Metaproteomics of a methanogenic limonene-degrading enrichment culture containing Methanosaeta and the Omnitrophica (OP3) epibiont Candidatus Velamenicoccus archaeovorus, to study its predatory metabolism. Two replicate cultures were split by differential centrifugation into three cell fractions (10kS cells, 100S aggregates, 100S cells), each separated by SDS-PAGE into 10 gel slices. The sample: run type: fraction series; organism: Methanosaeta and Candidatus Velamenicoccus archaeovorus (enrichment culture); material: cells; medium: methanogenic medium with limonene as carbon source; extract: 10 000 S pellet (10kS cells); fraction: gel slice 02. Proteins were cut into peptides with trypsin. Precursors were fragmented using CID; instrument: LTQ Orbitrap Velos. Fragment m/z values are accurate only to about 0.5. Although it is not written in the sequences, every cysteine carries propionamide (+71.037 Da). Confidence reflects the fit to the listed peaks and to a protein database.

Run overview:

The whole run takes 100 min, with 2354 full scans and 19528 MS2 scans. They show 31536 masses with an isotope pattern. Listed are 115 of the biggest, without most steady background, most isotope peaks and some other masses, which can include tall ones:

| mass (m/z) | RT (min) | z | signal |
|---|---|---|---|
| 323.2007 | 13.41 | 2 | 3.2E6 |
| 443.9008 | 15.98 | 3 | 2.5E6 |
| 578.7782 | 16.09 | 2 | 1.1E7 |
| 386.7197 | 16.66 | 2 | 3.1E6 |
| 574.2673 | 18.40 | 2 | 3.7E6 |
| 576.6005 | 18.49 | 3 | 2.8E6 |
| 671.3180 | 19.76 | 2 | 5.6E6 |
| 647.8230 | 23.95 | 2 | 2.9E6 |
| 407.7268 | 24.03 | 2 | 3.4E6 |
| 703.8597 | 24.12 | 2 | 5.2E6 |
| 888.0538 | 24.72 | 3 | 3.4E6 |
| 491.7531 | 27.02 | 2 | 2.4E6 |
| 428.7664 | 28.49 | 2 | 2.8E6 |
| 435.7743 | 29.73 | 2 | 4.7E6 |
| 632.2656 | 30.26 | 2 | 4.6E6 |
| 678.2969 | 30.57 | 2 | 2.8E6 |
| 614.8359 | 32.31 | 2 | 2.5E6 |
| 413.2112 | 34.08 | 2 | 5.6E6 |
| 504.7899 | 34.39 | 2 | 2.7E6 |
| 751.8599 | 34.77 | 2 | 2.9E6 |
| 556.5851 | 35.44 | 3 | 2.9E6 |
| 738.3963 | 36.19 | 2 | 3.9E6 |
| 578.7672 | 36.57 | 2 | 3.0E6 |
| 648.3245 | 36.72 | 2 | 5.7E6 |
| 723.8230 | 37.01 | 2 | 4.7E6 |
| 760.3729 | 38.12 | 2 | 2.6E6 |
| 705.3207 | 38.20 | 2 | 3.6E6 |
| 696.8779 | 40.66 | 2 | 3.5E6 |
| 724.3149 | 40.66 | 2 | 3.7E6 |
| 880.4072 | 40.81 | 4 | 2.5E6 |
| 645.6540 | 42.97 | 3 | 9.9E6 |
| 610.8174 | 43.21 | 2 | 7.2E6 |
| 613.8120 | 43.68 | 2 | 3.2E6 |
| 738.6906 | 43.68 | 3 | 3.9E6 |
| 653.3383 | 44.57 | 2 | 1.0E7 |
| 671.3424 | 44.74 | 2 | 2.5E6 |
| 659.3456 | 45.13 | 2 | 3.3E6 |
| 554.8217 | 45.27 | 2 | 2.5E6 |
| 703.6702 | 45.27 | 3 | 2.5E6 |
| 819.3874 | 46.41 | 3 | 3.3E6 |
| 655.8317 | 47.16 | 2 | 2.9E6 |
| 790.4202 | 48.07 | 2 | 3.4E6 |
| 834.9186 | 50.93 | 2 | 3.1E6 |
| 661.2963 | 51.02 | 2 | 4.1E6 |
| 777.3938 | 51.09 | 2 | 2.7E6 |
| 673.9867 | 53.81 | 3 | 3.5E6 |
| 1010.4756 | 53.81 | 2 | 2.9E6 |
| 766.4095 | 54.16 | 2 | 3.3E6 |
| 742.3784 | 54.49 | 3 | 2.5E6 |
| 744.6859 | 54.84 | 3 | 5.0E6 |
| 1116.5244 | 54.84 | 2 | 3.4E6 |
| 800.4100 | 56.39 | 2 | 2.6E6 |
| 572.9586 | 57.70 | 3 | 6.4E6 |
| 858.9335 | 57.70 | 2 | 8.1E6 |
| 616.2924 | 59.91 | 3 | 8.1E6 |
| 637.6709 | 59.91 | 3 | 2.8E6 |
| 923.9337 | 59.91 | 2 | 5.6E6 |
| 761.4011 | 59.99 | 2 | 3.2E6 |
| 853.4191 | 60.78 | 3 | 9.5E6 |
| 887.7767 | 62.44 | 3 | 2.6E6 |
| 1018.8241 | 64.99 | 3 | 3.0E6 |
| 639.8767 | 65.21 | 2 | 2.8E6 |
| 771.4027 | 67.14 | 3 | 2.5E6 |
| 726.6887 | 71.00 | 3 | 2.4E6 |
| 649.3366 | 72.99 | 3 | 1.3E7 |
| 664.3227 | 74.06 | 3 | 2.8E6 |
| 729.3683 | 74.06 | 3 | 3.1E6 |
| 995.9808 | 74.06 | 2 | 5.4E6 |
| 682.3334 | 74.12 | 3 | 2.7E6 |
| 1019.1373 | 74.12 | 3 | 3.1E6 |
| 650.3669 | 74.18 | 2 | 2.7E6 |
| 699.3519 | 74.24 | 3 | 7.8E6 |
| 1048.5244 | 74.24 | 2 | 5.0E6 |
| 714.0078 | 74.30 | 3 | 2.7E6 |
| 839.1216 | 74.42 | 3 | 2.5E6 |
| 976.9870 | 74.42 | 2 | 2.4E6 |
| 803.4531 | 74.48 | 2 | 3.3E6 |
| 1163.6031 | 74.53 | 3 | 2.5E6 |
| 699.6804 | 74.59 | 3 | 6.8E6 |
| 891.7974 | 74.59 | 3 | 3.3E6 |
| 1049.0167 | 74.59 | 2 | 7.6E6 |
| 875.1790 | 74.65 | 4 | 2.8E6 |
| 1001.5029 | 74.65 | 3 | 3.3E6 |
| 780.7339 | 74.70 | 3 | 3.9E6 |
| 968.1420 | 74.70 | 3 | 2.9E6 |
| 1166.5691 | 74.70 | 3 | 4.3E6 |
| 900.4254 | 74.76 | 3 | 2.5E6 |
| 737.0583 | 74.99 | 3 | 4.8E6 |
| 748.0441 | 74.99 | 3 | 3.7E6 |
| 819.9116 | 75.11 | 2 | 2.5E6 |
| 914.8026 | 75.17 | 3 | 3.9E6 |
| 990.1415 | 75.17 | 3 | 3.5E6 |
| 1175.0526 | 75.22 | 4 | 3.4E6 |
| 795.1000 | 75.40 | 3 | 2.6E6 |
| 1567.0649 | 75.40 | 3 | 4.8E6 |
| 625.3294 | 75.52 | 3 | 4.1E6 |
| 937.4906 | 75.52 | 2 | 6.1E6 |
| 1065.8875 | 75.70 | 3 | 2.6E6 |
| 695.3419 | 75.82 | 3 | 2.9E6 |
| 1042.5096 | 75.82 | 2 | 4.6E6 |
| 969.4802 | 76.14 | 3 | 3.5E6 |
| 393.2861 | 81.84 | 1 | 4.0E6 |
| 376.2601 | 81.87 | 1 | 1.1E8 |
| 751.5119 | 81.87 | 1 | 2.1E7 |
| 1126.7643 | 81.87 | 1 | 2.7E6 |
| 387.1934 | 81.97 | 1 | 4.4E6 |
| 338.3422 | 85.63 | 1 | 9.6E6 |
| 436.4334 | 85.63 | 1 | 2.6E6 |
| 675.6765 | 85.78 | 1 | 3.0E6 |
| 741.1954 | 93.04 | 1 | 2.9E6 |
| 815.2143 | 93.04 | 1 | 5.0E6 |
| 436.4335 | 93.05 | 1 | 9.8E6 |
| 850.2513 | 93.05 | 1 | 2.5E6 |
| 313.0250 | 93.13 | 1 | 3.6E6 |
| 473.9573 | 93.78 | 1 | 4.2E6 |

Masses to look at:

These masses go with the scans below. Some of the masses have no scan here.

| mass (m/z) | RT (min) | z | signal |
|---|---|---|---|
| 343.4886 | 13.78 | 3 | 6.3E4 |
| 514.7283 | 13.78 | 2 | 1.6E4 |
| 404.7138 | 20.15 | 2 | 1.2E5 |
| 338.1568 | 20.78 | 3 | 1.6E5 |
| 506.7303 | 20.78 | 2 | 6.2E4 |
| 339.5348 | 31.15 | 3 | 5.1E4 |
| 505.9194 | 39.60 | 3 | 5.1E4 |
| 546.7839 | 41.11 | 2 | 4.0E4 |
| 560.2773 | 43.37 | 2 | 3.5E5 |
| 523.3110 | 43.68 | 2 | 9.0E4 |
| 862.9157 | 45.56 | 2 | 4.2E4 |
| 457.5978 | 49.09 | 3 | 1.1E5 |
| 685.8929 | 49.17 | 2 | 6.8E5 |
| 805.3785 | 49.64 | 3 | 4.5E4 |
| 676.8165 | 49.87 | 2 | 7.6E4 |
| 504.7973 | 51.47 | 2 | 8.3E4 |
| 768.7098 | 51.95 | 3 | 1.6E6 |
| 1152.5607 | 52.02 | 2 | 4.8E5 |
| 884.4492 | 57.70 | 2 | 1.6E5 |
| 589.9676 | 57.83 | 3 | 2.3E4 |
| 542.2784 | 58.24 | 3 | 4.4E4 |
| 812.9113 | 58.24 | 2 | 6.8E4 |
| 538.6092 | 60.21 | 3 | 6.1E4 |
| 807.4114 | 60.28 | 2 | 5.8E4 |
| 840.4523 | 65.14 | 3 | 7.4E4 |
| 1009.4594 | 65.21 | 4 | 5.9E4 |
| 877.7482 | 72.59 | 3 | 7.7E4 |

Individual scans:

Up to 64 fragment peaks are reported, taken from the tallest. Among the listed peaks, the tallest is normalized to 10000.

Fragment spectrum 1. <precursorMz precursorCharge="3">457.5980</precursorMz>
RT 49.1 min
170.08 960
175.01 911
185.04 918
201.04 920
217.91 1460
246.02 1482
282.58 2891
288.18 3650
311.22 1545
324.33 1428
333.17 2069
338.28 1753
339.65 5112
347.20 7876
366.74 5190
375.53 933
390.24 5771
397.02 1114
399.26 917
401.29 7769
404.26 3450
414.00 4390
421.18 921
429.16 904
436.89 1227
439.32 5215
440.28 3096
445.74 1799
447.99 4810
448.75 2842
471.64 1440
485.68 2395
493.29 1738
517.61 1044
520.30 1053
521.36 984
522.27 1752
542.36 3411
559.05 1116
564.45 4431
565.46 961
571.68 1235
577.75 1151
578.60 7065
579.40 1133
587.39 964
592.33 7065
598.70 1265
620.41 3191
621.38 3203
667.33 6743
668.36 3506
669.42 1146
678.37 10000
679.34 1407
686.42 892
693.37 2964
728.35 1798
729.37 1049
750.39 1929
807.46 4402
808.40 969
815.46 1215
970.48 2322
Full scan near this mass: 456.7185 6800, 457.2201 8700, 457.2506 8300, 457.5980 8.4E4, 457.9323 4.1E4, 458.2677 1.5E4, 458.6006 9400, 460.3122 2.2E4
Fragment ions: [(175.01, "y1"), (288.18, "y2"), (311.22, "y5++"), (338.28, "b7-H2O++"), (339.65, "y6++"), (347.20, "b7++"), (366.74, "b8-H2O++"), (390.24, "y7++"), (401.29, "y3"), (404.26, "b9++"), (485.68, "b10++"), (493.29, "b5"), (542.36, "b11++"), (564.45, "y4"), (565.46, "y4 13C"), (592.33, "b6"), (621.38, "y5"), (678.37, "y6"), (679.34, "y6 13C"), (693.37, "b7"), (750.39, "b8"), (807.46, "b9"), (808.40, "b9 13C"), (970.48, "b10")]
Call: IPAPNVTGGYLLR - confident

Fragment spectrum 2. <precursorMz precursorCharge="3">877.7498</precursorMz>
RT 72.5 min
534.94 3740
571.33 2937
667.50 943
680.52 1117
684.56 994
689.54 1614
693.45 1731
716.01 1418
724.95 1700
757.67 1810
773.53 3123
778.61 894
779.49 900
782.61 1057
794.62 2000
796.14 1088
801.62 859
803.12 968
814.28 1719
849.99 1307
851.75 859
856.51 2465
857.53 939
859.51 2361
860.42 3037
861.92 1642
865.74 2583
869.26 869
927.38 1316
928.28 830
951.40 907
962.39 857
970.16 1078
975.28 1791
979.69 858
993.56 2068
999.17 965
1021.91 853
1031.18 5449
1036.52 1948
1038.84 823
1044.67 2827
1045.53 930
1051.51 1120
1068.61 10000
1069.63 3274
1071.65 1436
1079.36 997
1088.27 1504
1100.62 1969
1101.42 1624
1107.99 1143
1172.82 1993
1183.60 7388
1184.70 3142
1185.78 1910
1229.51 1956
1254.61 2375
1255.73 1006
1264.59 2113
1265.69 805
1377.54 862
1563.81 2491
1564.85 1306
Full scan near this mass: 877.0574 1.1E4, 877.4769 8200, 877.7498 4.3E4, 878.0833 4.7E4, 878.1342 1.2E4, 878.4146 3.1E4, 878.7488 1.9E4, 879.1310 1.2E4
Fragment ions: [(534.94, "y8++"), (571.33, "b5"), (680.52, "b12-H2O++"), (684.56, "y11++"), (689.54, "b12++"), (693.45, "y5"), (716.01, "b13-H2O++"), (724.95, "b13++"), (773.53, "b14-H2O++"), (782.61, "b14++"), (794.62, "y13++"), (856.51, "y6"), (857.53, "y6 13C"), (970.16, "b17++"), (1031.18, "y17++"), (1051.51, "b18++ or y8-NH3"), (1068.61, "y8"), (1069.63, "y8 13C"), (1088.27, "y18++"), (1107.99, "b19++"), (1172.82, "b20++"), (1183.60, "y9"), (1184.70, "y9 13C"), (1254.61, "y10"), (1255.73, "y10 13C"), (1264.59, "b11"), (1265.69, "b11 13C"), (1563.81, "b14"), (1564.85, "b14 13C")]
Call: LDIDNPQTM(ox)GYLADPDYYLEIR - confident

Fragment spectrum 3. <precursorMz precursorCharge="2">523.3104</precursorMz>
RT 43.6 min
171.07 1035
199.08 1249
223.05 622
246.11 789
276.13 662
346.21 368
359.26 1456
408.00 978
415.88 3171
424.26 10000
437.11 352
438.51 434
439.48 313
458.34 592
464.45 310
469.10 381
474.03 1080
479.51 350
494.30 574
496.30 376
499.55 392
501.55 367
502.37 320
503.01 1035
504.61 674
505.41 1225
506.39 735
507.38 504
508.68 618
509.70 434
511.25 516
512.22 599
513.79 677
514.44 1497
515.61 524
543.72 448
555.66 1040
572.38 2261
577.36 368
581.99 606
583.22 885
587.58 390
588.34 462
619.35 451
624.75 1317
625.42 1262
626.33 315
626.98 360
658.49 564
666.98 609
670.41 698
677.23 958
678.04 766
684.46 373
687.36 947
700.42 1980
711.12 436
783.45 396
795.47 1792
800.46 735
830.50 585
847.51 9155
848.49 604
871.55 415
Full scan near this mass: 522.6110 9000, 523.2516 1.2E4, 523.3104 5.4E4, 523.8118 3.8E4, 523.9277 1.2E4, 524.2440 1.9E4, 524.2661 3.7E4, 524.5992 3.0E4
Fragment ions: [(171.07, "a2"), (199.08, "b2"), (246.11, "y2"), (346.21, "b3"), (359.26, "y3"), (424.26, "y7++"), (458.34, "y4"), (474.03, "y8++"), (514.44, "precursor-H2O++"), (572.38, "y5"), (588.34, "b5"), (670.41, "b6-NH3"), (687.36, "b6"), (700.42, "y6"), (783.45, "b7-NH3"), (800.46, "b7"), (830.50, "y7-NH3"), (847.51, "y7"), (848.49, "y7 13C"), (871.55, "b8")]
Call: VVFQNVLAR - confident

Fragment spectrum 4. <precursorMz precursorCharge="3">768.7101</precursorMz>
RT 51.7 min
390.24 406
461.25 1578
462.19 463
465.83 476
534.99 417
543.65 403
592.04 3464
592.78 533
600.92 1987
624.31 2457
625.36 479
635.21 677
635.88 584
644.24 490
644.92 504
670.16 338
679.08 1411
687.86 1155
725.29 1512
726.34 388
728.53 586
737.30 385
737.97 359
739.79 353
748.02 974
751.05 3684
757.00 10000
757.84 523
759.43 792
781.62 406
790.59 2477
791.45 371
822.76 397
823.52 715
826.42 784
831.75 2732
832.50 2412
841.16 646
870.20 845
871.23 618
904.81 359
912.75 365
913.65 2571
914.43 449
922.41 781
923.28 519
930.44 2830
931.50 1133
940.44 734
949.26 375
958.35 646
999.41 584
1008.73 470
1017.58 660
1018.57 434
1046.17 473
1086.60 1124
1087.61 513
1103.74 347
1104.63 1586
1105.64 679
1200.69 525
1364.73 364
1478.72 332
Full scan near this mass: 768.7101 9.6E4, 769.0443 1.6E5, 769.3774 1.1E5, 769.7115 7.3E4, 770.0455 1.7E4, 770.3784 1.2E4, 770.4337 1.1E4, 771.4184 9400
Fragment ions: [(390.24, "y3"), (461.25, "y4 or b4"), (592.04, "y10-H2O++ or b11-H2O++"), (600.92, "y10++"), (624.31, "y5"), (625.36, "y5 13C"), (644.24, "y11++"), (679.08, "y12-H2O++"), (687.86, "y12++"), (725.29, "y6"), (726.34, "y6 13C"), (737.30, "y13++"), (790.59, "b14++"), (826.42, "y7"), (913.65, "b16-H2O++ or y16-H2O++"), (930.44, "b8"), (931.50, "b8 13C"), (940.44, "y8"), (1017.58, "b9"), (1018.57, "b9 13C"), (1086.60, "b10-H2O"), (1087.61, "b10-H2O 13C"), (1104.63, "b10"), (1105.64, "b10 13C"), (1200.69, "y10"), (1364.73, "b12"), (1478.72, "b13")]
Call: YPLSQELVSSPYNTTYATNR - confident

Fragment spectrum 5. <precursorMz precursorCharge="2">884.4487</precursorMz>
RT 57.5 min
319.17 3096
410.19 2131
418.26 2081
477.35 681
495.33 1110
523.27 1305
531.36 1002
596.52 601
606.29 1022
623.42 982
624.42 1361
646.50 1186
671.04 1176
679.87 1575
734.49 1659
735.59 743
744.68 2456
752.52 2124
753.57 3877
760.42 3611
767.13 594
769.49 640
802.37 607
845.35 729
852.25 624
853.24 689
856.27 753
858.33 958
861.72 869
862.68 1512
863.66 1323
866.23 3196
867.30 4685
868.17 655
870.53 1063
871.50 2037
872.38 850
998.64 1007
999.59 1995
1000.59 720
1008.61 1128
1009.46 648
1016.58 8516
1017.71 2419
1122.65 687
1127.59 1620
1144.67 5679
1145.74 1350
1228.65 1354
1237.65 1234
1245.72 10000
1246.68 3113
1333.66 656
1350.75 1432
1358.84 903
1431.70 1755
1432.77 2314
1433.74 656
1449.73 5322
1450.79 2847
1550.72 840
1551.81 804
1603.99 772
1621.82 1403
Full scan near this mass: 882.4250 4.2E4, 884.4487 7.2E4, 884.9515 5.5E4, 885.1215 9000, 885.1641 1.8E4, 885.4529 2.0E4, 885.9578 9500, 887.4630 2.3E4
Fragment ions: [(319.17, "y3"), (410.19, "b3"), (418.26, "y4"), (495.33, "a4"), (523.27, "b4"), (531.36, "y5"), (596.52, "a5"), (606.29, "b5-H2O"), (623.42, "y11++"), (624.42, "b5"), (646.50, "y6"), (671.04, "y12-H2O++"), (679.87, "y12++"), (734.49, "b6-H2O"), (735.59, "b6-H2O 13C"), (744.68, "y13-H2O++"), (752.52, "b6"), (753.57, "y13++"), (760.42, "y7"), (870.53, "y8-H2O"), (871.50, "y8-NH3"), (872.38, "y8-NH3 13C"), (998.64, "y9-H2O"), (999.59, "y9-NH3"), (1000.59, "y9-NH3 13C"), (1008.61, "b8"), (1009.46, "b8 13C"), (1016.58, "y9"), (1017.71, "y9 13C"), (1122.65, "b9"), (1127.59, "y10-NH3"), (1144.67, "y10"), (1145.74, "y10 13C"), (1228.65, "y11-NH3"), (1237.65, "b10"), (1245.72, "y11"), (1246.68, "y11 13C"), (1333.66, "b11-NH3"), (1350.75, "b11"), (1358.84, "y12"), (1431.70, "b12-H2O"), (1432.77, "b12-NH3"), (1433.74, "b12-NH3 13C"), (1449.73, "b12"), (1450.79, "b12 13C"), (1550.72, "b13"), (1551.81, "b13 13C"), (1621.82, "b14")]
Call: FDFLTQQQNDLVTAK - confident

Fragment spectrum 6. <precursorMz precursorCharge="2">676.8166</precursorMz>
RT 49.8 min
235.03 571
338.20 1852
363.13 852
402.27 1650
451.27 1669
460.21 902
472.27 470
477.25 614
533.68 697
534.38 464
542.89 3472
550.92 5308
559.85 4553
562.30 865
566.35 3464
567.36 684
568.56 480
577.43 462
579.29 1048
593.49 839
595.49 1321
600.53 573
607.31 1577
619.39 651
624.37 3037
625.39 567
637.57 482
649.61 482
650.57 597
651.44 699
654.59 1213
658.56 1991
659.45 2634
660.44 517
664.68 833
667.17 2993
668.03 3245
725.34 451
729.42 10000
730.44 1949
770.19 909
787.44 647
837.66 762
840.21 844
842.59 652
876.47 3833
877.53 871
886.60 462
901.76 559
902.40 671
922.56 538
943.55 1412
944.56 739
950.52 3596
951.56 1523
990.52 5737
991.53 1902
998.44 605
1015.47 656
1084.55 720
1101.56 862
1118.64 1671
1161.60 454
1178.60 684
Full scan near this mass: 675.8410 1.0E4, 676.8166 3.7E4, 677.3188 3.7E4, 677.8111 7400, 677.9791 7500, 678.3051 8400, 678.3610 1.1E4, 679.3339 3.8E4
Fragment ions: [(235.03, "b2"), (338.20, "y2"), (363.13, "b3"), (451.27, "y3"), (460.21, "b4-NH3"), (477.25, "b4"), (550.92, "y8-H2O++"), (559.85, "y8++"), (566.35, "y4"), (567.36, "y4 13C"), (595.49, "y9++"), (607.31, "b5-NH3"), (624.37, "b5"), (625.39, "b5 13C"), (668.03, "precursor-H2O++"), (729.42, "y5"), (730.44, "y5 13C"), (787.44, "b6"), (876.47, "y6"), (877.53, "y6 13C"), (902.40, "b7"), (990.52, "y7"), (991.53, "y7 13C"), (998.44, "b8-NH3"), (1015.47, "b8"), (1101.56, "y8-NH3"), (1118.64, "y8"), (1161.60, "b9-NH3"), (1178.60, "b9")]
Call: YAQNFYDLYR - confident

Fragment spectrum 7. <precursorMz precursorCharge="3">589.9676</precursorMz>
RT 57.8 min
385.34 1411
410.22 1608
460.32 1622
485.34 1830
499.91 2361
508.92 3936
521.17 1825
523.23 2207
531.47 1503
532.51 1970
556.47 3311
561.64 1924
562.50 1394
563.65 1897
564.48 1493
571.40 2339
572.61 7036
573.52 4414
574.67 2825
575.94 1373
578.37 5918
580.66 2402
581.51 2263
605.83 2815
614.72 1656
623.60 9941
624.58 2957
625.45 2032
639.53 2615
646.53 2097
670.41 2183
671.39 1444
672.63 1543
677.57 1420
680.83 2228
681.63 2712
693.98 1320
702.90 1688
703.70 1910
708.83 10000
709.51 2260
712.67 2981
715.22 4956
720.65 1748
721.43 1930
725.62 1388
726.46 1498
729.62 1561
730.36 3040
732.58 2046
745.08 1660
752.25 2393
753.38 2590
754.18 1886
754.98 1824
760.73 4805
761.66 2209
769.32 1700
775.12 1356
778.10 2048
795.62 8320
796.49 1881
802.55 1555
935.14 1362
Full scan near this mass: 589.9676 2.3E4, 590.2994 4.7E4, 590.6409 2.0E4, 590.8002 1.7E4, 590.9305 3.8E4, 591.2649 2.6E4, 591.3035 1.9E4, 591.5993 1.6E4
Same neutral mass as scan 5, in a different charge state and at about the same time. The peaks in common include that scan's y5, y6, y7 and y11++.
Fragment ions: [(508.92, "y9++"), (531.47, "y5"), (623.60, "y11++"), (646.53, "y6"), (725.62, "b12++"), (760.73, "y7"), (761.66, "y7 13C")]
Call: FDFLTQQQNDLVTAK - confident

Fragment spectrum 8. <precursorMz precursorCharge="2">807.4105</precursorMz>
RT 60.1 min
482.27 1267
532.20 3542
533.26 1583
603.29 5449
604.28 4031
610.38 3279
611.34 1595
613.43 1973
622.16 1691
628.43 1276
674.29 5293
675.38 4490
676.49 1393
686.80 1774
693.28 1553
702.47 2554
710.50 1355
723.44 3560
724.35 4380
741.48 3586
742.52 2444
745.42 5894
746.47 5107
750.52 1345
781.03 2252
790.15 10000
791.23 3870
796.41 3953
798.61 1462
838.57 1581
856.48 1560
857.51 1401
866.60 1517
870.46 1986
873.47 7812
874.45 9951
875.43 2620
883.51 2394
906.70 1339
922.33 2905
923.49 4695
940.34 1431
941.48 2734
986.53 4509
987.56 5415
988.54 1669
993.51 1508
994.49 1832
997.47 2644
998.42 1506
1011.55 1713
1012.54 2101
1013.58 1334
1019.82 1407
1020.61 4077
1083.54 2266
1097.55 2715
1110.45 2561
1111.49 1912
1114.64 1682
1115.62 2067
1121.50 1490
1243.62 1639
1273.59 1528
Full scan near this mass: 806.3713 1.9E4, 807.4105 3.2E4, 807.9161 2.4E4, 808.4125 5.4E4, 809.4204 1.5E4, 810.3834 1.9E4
Fragment ions: [(482.27, "b4-H2O"), (532.20, "y4"), (533.26, "y4 13C"), (603.29, "y5"), (610.38, "b5-H2O"), (628.43, "b5"), (674.29, "y6"), (723.44, "b6-H2O"), (724.35, "b6-NH3"), (741.48, "b6"), (745.42, "y7"), (798.61, "precursor-H2O++"), (873.47, "y8"), (923.49, "b8-NH3"), (940.34, "b8"), (986.53, "y9"), (993.51, "b9-H2O"), (994.49, "b9-NH3"), (1011.55, "b9"), (1097.55, "y10-NH3"), (1114.64, "y10")]
Call: ELEQQIQAAADELR - confident

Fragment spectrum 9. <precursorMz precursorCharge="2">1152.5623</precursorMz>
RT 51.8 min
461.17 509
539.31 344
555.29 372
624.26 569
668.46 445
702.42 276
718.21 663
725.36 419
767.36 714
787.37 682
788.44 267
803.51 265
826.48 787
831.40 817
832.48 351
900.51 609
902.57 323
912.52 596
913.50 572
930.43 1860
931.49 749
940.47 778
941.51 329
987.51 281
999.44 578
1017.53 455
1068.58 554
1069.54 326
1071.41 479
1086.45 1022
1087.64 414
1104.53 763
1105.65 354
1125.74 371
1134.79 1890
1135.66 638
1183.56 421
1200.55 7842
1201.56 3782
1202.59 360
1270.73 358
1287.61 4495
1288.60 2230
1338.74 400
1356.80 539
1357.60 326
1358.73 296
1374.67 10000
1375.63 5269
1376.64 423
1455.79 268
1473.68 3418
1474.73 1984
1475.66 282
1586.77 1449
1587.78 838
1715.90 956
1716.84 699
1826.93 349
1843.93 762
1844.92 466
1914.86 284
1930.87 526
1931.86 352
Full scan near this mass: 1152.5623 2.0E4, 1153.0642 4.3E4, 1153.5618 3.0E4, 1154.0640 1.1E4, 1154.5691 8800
The same neutral mass as scan 4, at another charge and at about the same time. Shared peaks include that scan's b8, b9, b10, y5, y6, y7, y8 and y10.
Fragment ions: [(624.26, "y5"), (718.21, "b6"), (725.36, "y6"), (803.51, "a7"), (826.48, "y7"), (831.40, "b7"), (832.48, "b7 13C"), (902.57, "a8"), (912.52, "b8-H2O"), (930.43, "b8"), (931.49, "b8 13C"), (940.47, "y8"), (941.51, "y8 13C"), (999.44, "b9-H2O"), (1017.53, "b9"), (1086.45, "y9-NH3 or b10-H2O"), (1104.53, "b10"), (1105.65, "b10 13C"), (1200.55, "y10"), (1287.61, "y11"), (1288.60, "y11 13C"), (1374.67, "y12"), (1375.63, "y12 13C"), (1455.79, "y13-H2O"), (1473.68, "y13"), (1474.73, "y13 13C"), (1586.77, "y14"), (1587.78, "y14 13C"), (1715.90, "y15"), (1716.84, "y15 13C"), (1914.86, "b17"), (1930.87, "y17"), (1931.86, "y17 13C")]
Call: YPLSQELVSSPYNTTYATNR - confident

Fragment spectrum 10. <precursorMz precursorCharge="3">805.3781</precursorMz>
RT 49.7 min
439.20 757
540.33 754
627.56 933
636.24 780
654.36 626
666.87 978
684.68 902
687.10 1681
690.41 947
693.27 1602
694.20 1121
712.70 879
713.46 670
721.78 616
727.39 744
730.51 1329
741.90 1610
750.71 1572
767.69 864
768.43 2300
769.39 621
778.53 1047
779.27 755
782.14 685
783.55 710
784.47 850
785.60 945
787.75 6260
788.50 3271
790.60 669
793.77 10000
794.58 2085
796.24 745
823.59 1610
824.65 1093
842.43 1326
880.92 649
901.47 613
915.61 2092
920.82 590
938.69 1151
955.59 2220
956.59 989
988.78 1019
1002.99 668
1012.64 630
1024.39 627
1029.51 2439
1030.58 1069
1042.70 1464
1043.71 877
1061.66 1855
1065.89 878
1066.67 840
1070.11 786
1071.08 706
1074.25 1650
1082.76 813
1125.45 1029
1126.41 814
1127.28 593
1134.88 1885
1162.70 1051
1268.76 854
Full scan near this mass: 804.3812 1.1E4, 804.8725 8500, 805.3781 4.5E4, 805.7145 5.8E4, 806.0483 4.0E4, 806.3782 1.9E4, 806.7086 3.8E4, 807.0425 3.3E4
Fragment ions: [(439.20, "y3"), (540.33, "y4"), (627.56, "y10-H2O++"), (654.36, "y5"), (687.10, "y11++"), (693.27, "b12++"), (727.39, "b6"), (730.51, "y12++"), (750.71, "b13++"), (768.43, "y6"), (769.39, "y6 13C"), (842.43, "b7"), (880.92, "b15++"), (915.61, "y7"), (955.59, "b8"), (956.59, "b8 13C"), (988.78, "b17++"), (1029.51, "y8"), (1030.58, "y8 13C"), (1042.70, "b9"), (1043.71, "b9 13C"), (1070.11, "b18++"), (1082.76, "y18++"), (1134.88, "b19++")]
Call: IHFTEVDLSTNQNFNNTYEK - confident

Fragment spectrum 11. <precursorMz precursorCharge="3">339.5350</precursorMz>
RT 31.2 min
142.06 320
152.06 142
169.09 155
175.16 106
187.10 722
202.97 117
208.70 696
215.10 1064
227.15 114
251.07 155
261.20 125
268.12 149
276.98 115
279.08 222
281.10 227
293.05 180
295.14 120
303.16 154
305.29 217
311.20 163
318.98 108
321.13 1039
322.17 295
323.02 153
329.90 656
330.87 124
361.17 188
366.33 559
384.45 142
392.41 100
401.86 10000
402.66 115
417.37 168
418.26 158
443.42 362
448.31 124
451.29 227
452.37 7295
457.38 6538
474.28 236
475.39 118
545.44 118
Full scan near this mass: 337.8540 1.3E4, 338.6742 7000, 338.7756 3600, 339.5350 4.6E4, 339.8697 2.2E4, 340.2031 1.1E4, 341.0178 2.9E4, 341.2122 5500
Fragment ions: [(187.10, "a2"), (208.70, "y3++"), (215.10, "b2"), (366.33, "y5++"), (401.86, "y6++"), (443.42, "y7-H2O++"), (452.37, "y7++")]
Call: LTAWELKR - confident

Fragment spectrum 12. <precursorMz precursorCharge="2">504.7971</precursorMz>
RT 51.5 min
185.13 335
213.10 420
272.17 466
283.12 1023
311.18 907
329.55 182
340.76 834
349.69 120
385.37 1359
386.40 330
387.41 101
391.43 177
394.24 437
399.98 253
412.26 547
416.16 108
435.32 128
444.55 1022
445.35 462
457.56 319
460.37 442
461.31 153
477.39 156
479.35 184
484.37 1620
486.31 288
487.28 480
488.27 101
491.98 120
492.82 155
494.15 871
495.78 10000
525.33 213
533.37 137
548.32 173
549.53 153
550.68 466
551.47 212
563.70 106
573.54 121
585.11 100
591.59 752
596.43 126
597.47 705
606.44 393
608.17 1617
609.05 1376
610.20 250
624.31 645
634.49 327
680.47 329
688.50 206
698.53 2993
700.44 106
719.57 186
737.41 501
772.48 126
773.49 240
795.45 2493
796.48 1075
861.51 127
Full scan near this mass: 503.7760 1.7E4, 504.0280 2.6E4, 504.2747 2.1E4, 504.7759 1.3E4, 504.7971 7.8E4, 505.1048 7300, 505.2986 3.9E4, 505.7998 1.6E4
Fragment ions: [(272.17, "y2"), (283.12, "a2"), (311.18, "b2"), (340.76, "y6-H2O++"), (385.37, "y3"), (386.40, "y3 13C"), (394.24, "b3-H2O"), (412.26, "b3"), (484.37, "y4"), (495.78, "precursor-H2O++"), (525.33, "b4"), (597.47, "y5"), (606.44, "b5-H2O"), (624.31, "b5"), (680.47, "y6-H2O"), (698.53, "y6"), (737.41, "b6")]
Call: FYTLVIPR - confident

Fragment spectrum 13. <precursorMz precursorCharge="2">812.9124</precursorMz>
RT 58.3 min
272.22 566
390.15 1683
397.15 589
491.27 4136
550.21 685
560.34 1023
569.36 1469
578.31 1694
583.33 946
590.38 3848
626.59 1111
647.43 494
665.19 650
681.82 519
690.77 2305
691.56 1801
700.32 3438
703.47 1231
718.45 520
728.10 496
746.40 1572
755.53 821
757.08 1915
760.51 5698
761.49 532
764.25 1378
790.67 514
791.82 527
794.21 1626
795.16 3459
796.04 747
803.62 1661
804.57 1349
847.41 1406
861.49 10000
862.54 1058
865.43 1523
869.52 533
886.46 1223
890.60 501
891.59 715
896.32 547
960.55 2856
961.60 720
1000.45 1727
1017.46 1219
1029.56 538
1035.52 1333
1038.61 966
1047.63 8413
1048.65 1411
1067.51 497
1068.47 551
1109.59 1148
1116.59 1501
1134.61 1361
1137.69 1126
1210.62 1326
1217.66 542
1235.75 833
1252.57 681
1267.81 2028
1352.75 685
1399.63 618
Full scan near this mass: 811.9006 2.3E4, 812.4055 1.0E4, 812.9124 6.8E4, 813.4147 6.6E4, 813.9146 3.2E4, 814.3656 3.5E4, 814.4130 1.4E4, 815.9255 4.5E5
Fragment ions: [(390.15, "y4"), (397.15, "b4-H2O"), (491.27, "y5"), (550.21, "a5"), (560.34, "b5-H2O"), (578.31, "b5"), (590.38, "y6"), (647.43, "b6-H2O"), (665.19, "b6"), (703.47, "y7"), (746.40, "b7-H2O"), (760.51, "y8"), (761.49, "y8 13C"), (764.25, "b7"), (847.41, "b8-H2O"), (861.49, "y9"), (862.54, "y9 13C"), (865.43, "b8"), (960.55, "y10"), (961.60, "y10 13C"), (1017.46, "b10-H2O"), (1029.56, "y11-H2O"), (1035.52, "b10"), (1047.63, "y11"), (1048.65, "y11 13C"), (1116.59, "b11-H2O"), (1134.61, "b11"), (1210.62, "y12"), (1217.66, "b12-H2O"), (1235.75, "b12"), (1267.81, "y13")]
Call: EDIGYSVTGLVTGASR - confident

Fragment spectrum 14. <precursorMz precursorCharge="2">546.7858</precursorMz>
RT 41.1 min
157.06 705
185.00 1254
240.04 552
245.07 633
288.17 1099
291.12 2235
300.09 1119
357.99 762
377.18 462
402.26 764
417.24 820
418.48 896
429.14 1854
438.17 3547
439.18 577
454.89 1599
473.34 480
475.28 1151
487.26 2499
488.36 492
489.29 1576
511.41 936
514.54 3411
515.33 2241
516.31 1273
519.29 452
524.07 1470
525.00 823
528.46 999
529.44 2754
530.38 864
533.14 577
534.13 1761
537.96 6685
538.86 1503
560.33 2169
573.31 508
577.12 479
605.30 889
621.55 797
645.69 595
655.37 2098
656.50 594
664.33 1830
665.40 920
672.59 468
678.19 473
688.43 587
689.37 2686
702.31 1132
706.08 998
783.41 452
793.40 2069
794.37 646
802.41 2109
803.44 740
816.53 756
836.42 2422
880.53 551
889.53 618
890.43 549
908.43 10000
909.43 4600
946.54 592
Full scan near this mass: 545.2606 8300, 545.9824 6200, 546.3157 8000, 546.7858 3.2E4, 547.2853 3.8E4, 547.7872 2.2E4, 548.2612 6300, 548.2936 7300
Fragment ions: [(157.06, "a2"), (185.00, "b2"), (291.12, "y3"), (300.09, "b3"), (429.14, "b4"), (438.17, "y4"), (439.18, "y4 13C"), (454.89, "y8++"), (511.41, "y9++"), (537.96, "precursor-H2O++"), (655.37, "b6"), (656.50, "b6 13C"), (664.33, "y6"), (665.40, "y6 13C"), (793.40, "y7"), (794.37, "y7 13C"), (802.41, "b7"), (803.44, "b7 13C"), (889.53, "b8"), (908.43, "y8"), (909.43, "y8 13C"), (946.54, "b9")]
Call: AIDELLM(ox)SGK - confident

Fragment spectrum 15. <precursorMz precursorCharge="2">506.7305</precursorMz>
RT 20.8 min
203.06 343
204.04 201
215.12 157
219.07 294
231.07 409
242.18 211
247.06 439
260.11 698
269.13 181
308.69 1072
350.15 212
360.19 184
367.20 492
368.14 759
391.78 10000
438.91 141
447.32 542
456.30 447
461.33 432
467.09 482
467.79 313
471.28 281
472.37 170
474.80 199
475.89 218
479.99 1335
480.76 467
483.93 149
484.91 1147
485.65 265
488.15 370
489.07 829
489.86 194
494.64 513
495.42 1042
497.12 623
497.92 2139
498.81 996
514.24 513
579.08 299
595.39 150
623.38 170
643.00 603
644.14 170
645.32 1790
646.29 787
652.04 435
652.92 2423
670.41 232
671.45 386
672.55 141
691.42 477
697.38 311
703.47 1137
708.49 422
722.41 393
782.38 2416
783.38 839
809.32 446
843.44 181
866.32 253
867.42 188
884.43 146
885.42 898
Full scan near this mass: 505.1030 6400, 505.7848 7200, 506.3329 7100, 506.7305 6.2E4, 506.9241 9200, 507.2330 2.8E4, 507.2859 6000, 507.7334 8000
Fragment ions: [(203.06, "a2"), (231.07, "b2"), (367.20, "y3"), (368.14, "b3"), (391.78, "y6++"), (456.30, "y7++"), (497.92, "precursor-H2O++"), (514.24, "y4"), (645.32, "y5"), (646.29, "b5"), (782.38, "y6"), (783.38, "y6 13C"), (809.32, "b6"), (866.32, "b7")]
Call: TEHMFYGK - confident

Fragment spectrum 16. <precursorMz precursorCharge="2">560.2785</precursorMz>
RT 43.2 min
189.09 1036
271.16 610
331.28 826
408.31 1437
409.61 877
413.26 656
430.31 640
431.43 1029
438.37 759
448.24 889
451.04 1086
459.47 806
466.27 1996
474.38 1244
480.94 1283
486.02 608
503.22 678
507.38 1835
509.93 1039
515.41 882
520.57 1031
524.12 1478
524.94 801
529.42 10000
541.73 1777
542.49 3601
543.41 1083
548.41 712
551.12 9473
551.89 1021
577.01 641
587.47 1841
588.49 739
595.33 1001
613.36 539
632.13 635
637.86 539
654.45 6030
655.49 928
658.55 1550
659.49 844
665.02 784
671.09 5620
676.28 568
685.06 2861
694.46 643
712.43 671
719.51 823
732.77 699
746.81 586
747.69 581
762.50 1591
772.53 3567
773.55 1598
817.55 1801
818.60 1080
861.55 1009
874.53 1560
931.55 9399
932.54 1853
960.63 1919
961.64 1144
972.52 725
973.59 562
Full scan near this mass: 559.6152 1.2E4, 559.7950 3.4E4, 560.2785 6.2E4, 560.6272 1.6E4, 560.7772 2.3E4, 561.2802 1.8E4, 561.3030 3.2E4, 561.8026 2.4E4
Fragment ions: [(189.09, "b2"), (408.31, "y3"), (448.24, "b5-H2O"), (466.27, "b5"), (507.38, "y4"), (509.93, "y9++"), (551.12, "precursor-H2O++"), (595.33, "b6-H2O"), (613.36, "b6"), (654.45, "y5"), (655.49, "y5 13C"), (694.46, "b7-H2O"), (712.43, "b7"), (817.55, "y6"), (818.60, "y6 13C"), (874.53, "y7"), (931.55, "y8"), (932.54, "y8 13C")]
Call: TSGGYFVNFK - confident

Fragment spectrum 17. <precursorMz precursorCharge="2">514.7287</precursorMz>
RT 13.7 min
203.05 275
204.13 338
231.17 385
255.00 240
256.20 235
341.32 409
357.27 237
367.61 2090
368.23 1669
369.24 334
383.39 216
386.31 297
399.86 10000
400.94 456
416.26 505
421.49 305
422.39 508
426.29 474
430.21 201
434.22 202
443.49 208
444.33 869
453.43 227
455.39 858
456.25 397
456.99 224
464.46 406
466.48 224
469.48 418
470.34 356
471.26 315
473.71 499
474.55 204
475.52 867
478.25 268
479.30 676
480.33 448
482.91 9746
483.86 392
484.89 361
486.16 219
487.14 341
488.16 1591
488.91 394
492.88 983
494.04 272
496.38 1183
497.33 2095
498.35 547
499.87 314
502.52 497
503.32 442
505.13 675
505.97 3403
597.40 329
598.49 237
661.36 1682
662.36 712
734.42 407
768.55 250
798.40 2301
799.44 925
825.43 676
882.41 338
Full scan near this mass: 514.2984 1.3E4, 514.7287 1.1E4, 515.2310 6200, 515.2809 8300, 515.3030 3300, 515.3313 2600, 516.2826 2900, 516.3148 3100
Against scan 15, this peptide measures about 16.00 Da heavier. Shared peaks include that scan's b2 and b3. Shifted by that mass: that scan's b5 to 662.36, b6 to 825.43, b7 to 882.41, y5 to 661.36, y6 to 798.40.
Fragment ions: [(204.13, "y2"), (231.17, "b2"), (368.23, "b3"), (369.24, "b3 13C"), (399.86, "y6++"), (455.39, "y7-H2O++"), (496.38, "y4-H2O"), (497.33, "y4-NH3 or b4-H2O"), (505.97, "precursor-H2O++"), (661.36, "y5"), (662.36, "b5"), (798.40, "y6"), (799.44, "y6 13C"), (825.43, "b6"), (882.41, "b7")]
Call: TEHM(ox)FYGK - confident

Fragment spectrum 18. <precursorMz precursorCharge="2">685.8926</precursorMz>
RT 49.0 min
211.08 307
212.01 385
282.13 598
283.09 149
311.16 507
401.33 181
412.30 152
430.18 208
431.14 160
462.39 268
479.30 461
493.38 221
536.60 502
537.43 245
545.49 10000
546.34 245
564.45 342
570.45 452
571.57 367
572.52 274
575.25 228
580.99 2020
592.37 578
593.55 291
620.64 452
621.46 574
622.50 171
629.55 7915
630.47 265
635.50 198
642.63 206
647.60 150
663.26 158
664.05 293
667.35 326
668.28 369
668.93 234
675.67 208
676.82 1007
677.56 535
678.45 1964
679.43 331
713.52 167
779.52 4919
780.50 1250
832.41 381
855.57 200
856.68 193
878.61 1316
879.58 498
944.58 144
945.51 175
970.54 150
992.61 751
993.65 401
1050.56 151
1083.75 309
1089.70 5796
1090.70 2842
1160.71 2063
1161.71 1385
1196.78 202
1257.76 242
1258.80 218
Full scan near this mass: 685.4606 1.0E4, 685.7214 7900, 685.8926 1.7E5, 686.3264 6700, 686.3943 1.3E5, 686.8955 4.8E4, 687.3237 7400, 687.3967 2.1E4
Same neutral mass as scan 1, at another charge and at about the same time. The peaks in common include scan 1's b5, b6, b10, y3, y4, y5 and y6.
Fragment ions: [(211.08, "b2"), (282.13, "b3"), (401.33, "y3"), (493.38, "b5"), (545.49, "y10++"), (564.45, "y4"), (580.99, "y11++"), (592.37, "b6"), (593.55, "b6 13C"), (621.46, "y5"), (622.50, "y5 13C"), (629.55, "y12++"), (676.82, "precursor-H2O++"), (678.45, "y6"), (679.43, "y6 13C"), (779.52, "y7"), (780.50, "y7 13C"), (878.61, "y8"), (879.58, "y8 13C"), (970.54, "b10"), (992.61, "y9"), (993.65, "y9 13C"), (1083.75, "b11"), (1089.70, "y10"), (1090.70, "y10 13C"), (1160.71, "y11"), (1161.71, "y11 13C"), (1196.78, "b12"), (1257.76, "y12"), (1258.80, "y12 13C")]
Call: IPAPNVTGGYLLR - confident

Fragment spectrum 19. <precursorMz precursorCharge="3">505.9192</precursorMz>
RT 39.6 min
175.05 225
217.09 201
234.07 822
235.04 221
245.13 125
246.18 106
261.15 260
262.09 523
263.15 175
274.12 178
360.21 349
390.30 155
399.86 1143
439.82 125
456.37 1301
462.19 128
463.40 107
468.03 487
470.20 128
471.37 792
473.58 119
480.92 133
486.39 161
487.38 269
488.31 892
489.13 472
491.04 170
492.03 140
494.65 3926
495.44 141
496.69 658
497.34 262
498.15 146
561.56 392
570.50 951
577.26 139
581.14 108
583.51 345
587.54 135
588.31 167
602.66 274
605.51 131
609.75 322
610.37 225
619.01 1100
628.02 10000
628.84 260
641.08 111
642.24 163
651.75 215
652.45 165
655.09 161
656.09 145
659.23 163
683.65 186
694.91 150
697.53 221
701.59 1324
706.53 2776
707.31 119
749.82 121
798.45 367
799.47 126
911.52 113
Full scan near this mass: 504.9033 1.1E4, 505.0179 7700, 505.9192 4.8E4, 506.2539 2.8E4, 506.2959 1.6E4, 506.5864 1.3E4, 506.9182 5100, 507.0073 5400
Fragment ions: [(234.07, "a2"), (262.09, "b2"), (399.86, "y7++"), (456.37, "y8++"), (468.03, "y12+++"), (488.31, "b4-H2O"), (570.50, "y10++"), (619.01, "y11-H2O++"), (628.02, "y11++"), (701.59, "y12++"), (798.45, "y7"), (799.47, "y7 13C")]
Call: NFDEVIGQDHITK - confident

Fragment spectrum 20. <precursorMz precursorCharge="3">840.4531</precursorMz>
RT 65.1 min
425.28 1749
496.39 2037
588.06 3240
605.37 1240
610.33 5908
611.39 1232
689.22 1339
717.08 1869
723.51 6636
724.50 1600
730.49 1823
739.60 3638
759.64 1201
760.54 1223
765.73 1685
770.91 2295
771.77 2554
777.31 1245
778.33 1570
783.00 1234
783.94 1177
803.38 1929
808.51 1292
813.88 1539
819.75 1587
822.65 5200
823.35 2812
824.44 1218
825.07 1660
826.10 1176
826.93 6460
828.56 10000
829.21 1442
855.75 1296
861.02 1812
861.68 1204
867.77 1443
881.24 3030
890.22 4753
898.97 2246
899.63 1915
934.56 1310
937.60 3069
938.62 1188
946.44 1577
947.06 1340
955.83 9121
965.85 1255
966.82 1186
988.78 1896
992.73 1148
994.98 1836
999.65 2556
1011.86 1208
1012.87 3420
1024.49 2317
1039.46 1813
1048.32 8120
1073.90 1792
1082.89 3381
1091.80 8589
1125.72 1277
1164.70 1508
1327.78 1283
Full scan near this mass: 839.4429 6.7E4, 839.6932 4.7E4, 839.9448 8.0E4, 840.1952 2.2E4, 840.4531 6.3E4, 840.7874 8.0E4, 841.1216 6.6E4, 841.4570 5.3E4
Fragment ions: [(425.28, "y3"), (496.39, "y4"), (588.06, "b12-H2O++"), (605.37, "b6-H2O"), (610.33, "y5"), (611.39, "y5 13C"), (723.51, "y6"), (724.50, "y6 13C"), (739.60, "b15-H2O++"), (890.22, "b18-H2O++"), (898.97, "b18++"), (937.60, "y8"), (938.62, "y8 13C"), (955.83, "b19++"), (992.73, "y19++ or b10"), (1012.87, "b20++"), (1024.49, "y9"), (1048.32, "b21++"), (1082.89, "b22-H2O++ or y21-H2O++"), (1091.80, "y21++ or b22++"), (1125.72, "y10"), (1327.78, "y12")]
Call: HTVVVSGIQATVTTTSTILNASYR - fairly confident

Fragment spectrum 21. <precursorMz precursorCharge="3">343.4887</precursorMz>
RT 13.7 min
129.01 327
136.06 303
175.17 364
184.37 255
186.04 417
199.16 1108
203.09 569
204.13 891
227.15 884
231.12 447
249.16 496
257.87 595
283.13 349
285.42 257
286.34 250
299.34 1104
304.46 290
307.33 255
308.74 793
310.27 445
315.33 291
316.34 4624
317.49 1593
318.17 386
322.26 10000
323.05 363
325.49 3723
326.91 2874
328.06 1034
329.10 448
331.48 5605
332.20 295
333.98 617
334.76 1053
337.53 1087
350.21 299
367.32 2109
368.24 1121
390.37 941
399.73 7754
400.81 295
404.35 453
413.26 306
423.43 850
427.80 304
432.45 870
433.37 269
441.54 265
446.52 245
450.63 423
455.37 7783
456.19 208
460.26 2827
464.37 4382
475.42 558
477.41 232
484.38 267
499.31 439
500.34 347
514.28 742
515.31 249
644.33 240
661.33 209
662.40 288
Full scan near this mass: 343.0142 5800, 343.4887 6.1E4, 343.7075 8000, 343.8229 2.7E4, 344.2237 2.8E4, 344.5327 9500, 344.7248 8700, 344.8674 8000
Same neutral mass as scan 17, in a different charge state and at about the same time. The peaks in common include scan 17's b2, b5, y2, y5 and y6++.
Fragment ions: [(136.06, "Y immonium"), (204.13, "y2"), (231.12, "b2"), (331.48, "y5++ or b5++"), (337.53, "precursor-H2O+++"), (367.32, "y3"), (399.73, "y6++"), (464.37, "y7++"), (514.28, "y4"), (661.33, "y5"), (662.40, "b5")]
Call: TEHM(ox)FYGK - confident

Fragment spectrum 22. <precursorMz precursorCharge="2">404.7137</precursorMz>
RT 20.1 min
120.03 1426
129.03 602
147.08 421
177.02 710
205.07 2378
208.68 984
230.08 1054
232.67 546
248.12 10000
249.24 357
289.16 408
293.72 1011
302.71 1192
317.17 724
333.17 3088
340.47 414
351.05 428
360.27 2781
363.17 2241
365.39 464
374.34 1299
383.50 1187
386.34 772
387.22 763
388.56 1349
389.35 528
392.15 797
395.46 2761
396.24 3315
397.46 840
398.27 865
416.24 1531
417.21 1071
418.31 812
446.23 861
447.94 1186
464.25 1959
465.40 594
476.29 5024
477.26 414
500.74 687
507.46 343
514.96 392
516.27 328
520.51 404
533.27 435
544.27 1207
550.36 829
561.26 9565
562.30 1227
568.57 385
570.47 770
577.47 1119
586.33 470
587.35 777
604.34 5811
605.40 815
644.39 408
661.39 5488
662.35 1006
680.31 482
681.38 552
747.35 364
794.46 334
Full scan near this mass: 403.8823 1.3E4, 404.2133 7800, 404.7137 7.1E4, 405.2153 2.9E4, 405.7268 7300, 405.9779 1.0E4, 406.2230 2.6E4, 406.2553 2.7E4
Fragment ions: [(129.03, "y1-H2O"), (147.08, "y1"), (177.02, "a2"), (205.07, "b2"), (248.12, "y2"), (302.71, "y5++"), (333.17, "b3"), (363.17, "y3"), (446.23, "b4"), (476.29, "y4"), (477.26, "y4 13C"), (533.27, "a5"), (544.27, "b5-NH3"), (561.26, "b5"), (562.30, "b5 13C"), (586.33, "y5-H2O"), (587.35, "y5-NH3"), (604.34, "y5"), (605.40, "y5 13C"), (661.39, "y6"), (662.35, "b6")]
Call: FGQIDTK - confident

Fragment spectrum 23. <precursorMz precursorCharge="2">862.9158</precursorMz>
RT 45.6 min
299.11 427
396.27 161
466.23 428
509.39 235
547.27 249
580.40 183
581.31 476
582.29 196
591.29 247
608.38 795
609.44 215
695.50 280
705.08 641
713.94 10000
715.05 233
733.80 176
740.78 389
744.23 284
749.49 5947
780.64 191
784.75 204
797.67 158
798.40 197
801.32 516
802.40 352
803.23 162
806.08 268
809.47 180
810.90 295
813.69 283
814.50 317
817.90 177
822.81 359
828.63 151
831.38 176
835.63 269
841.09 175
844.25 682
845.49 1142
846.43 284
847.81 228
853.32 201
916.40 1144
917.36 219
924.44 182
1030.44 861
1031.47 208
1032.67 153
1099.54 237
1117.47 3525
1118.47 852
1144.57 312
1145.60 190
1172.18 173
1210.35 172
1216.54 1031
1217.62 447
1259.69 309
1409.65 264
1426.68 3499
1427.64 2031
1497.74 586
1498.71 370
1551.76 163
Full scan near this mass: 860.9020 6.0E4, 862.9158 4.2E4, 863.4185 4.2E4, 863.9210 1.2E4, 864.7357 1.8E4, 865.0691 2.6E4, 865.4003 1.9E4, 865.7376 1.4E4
Fragment ions: [(299.11, "b3"), (396.27, "b4"), (466.23, "y3"), (509.39, "b5"), (581.31, "y4"), (582.29, "y4 13C"), (591.29, "b6-NH3"), (608.38, "b6"), (609.44, "b6 13C"), (695.50, "b7"), (713.94, "y12++"), (744.23, "y5"), (749.49, "y13++"), (801.32, "y6"), (806.08, "y14++"), (809.47, "b8"), (916.40, "y7"), (917.36, "y7 13C"), (1030.44, "y8"), (1031.47, "y8 13C"), (1099.54, "y9-H2O"), (1117.47, "y9"), (1118.47, "y9 13C"), (1144.57, "b11"), (1145.60, "b11 13C"), (1216.54, "y10"), (1217.62, "y10 13C"), (1259.69, "b12"), (1409.65, "y12-NH3"), (1426.68, "y12"), (1427.64, "y12 13C"), (1497.74, "y13"), (1498.71, "y13 13C")]
Call: NIAPLVSNN(deam)GYDYQR - confident

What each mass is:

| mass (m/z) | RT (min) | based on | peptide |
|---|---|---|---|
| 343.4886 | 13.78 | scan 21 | TEHM(ox)FYGK |
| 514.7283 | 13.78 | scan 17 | TEHM(ox)FYGK |
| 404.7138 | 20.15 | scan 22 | FGQIDTK |
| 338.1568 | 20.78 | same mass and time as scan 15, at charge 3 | TEHMFYGK |
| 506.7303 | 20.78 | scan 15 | TEHMFYGK |
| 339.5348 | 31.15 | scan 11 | LTAWELKR |
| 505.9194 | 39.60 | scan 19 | NFDEVIGQDHITK |
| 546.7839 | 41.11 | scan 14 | AIDELLM(ox)SGK |
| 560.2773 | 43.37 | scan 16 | TSGGYFVNFK |
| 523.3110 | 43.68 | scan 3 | VVFQNVLAR |
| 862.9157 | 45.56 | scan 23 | NIAPLVSNN(deam)GYDYQR |
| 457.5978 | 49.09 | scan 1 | IPAPNVTGGYLLR |
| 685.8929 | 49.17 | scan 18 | IPAPNVTGGYLLR |
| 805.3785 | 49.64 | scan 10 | IHFTEVDLSTNQNFNNTYEK |
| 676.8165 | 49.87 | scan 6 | YAQNFYDLYR |
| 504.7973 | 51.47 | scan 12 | FYTLVIPR |
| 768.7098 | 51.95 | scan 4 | YPLSQELVSSPYNTTYATNR |
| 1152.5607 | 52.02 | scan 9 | YPLSQELVSSPYNTTYATNR |
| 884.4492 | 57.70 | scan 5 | FDFLTQQQNDLVTAK |
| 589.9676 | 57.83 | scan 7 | FDFLTQQQNDLVTAK |
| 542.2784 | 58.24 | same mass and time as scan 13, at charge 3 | EDIGYSVTGLVTGASR |
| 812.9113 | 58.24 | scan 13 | EDIGYSVTGLVTGASR |
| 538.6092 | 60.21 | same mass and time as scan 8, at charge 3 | ELEQQIQAAADELR |
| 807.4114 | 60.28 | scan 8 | ELEQQIQAAADELR |
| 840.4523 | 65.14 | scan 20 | HTVVVSGIQATVTTTSTILNASYR |
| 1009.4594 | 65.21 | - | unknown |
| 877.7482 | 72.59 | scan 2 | LDIDNPQTM(ox)GYLADPDYYLEIR |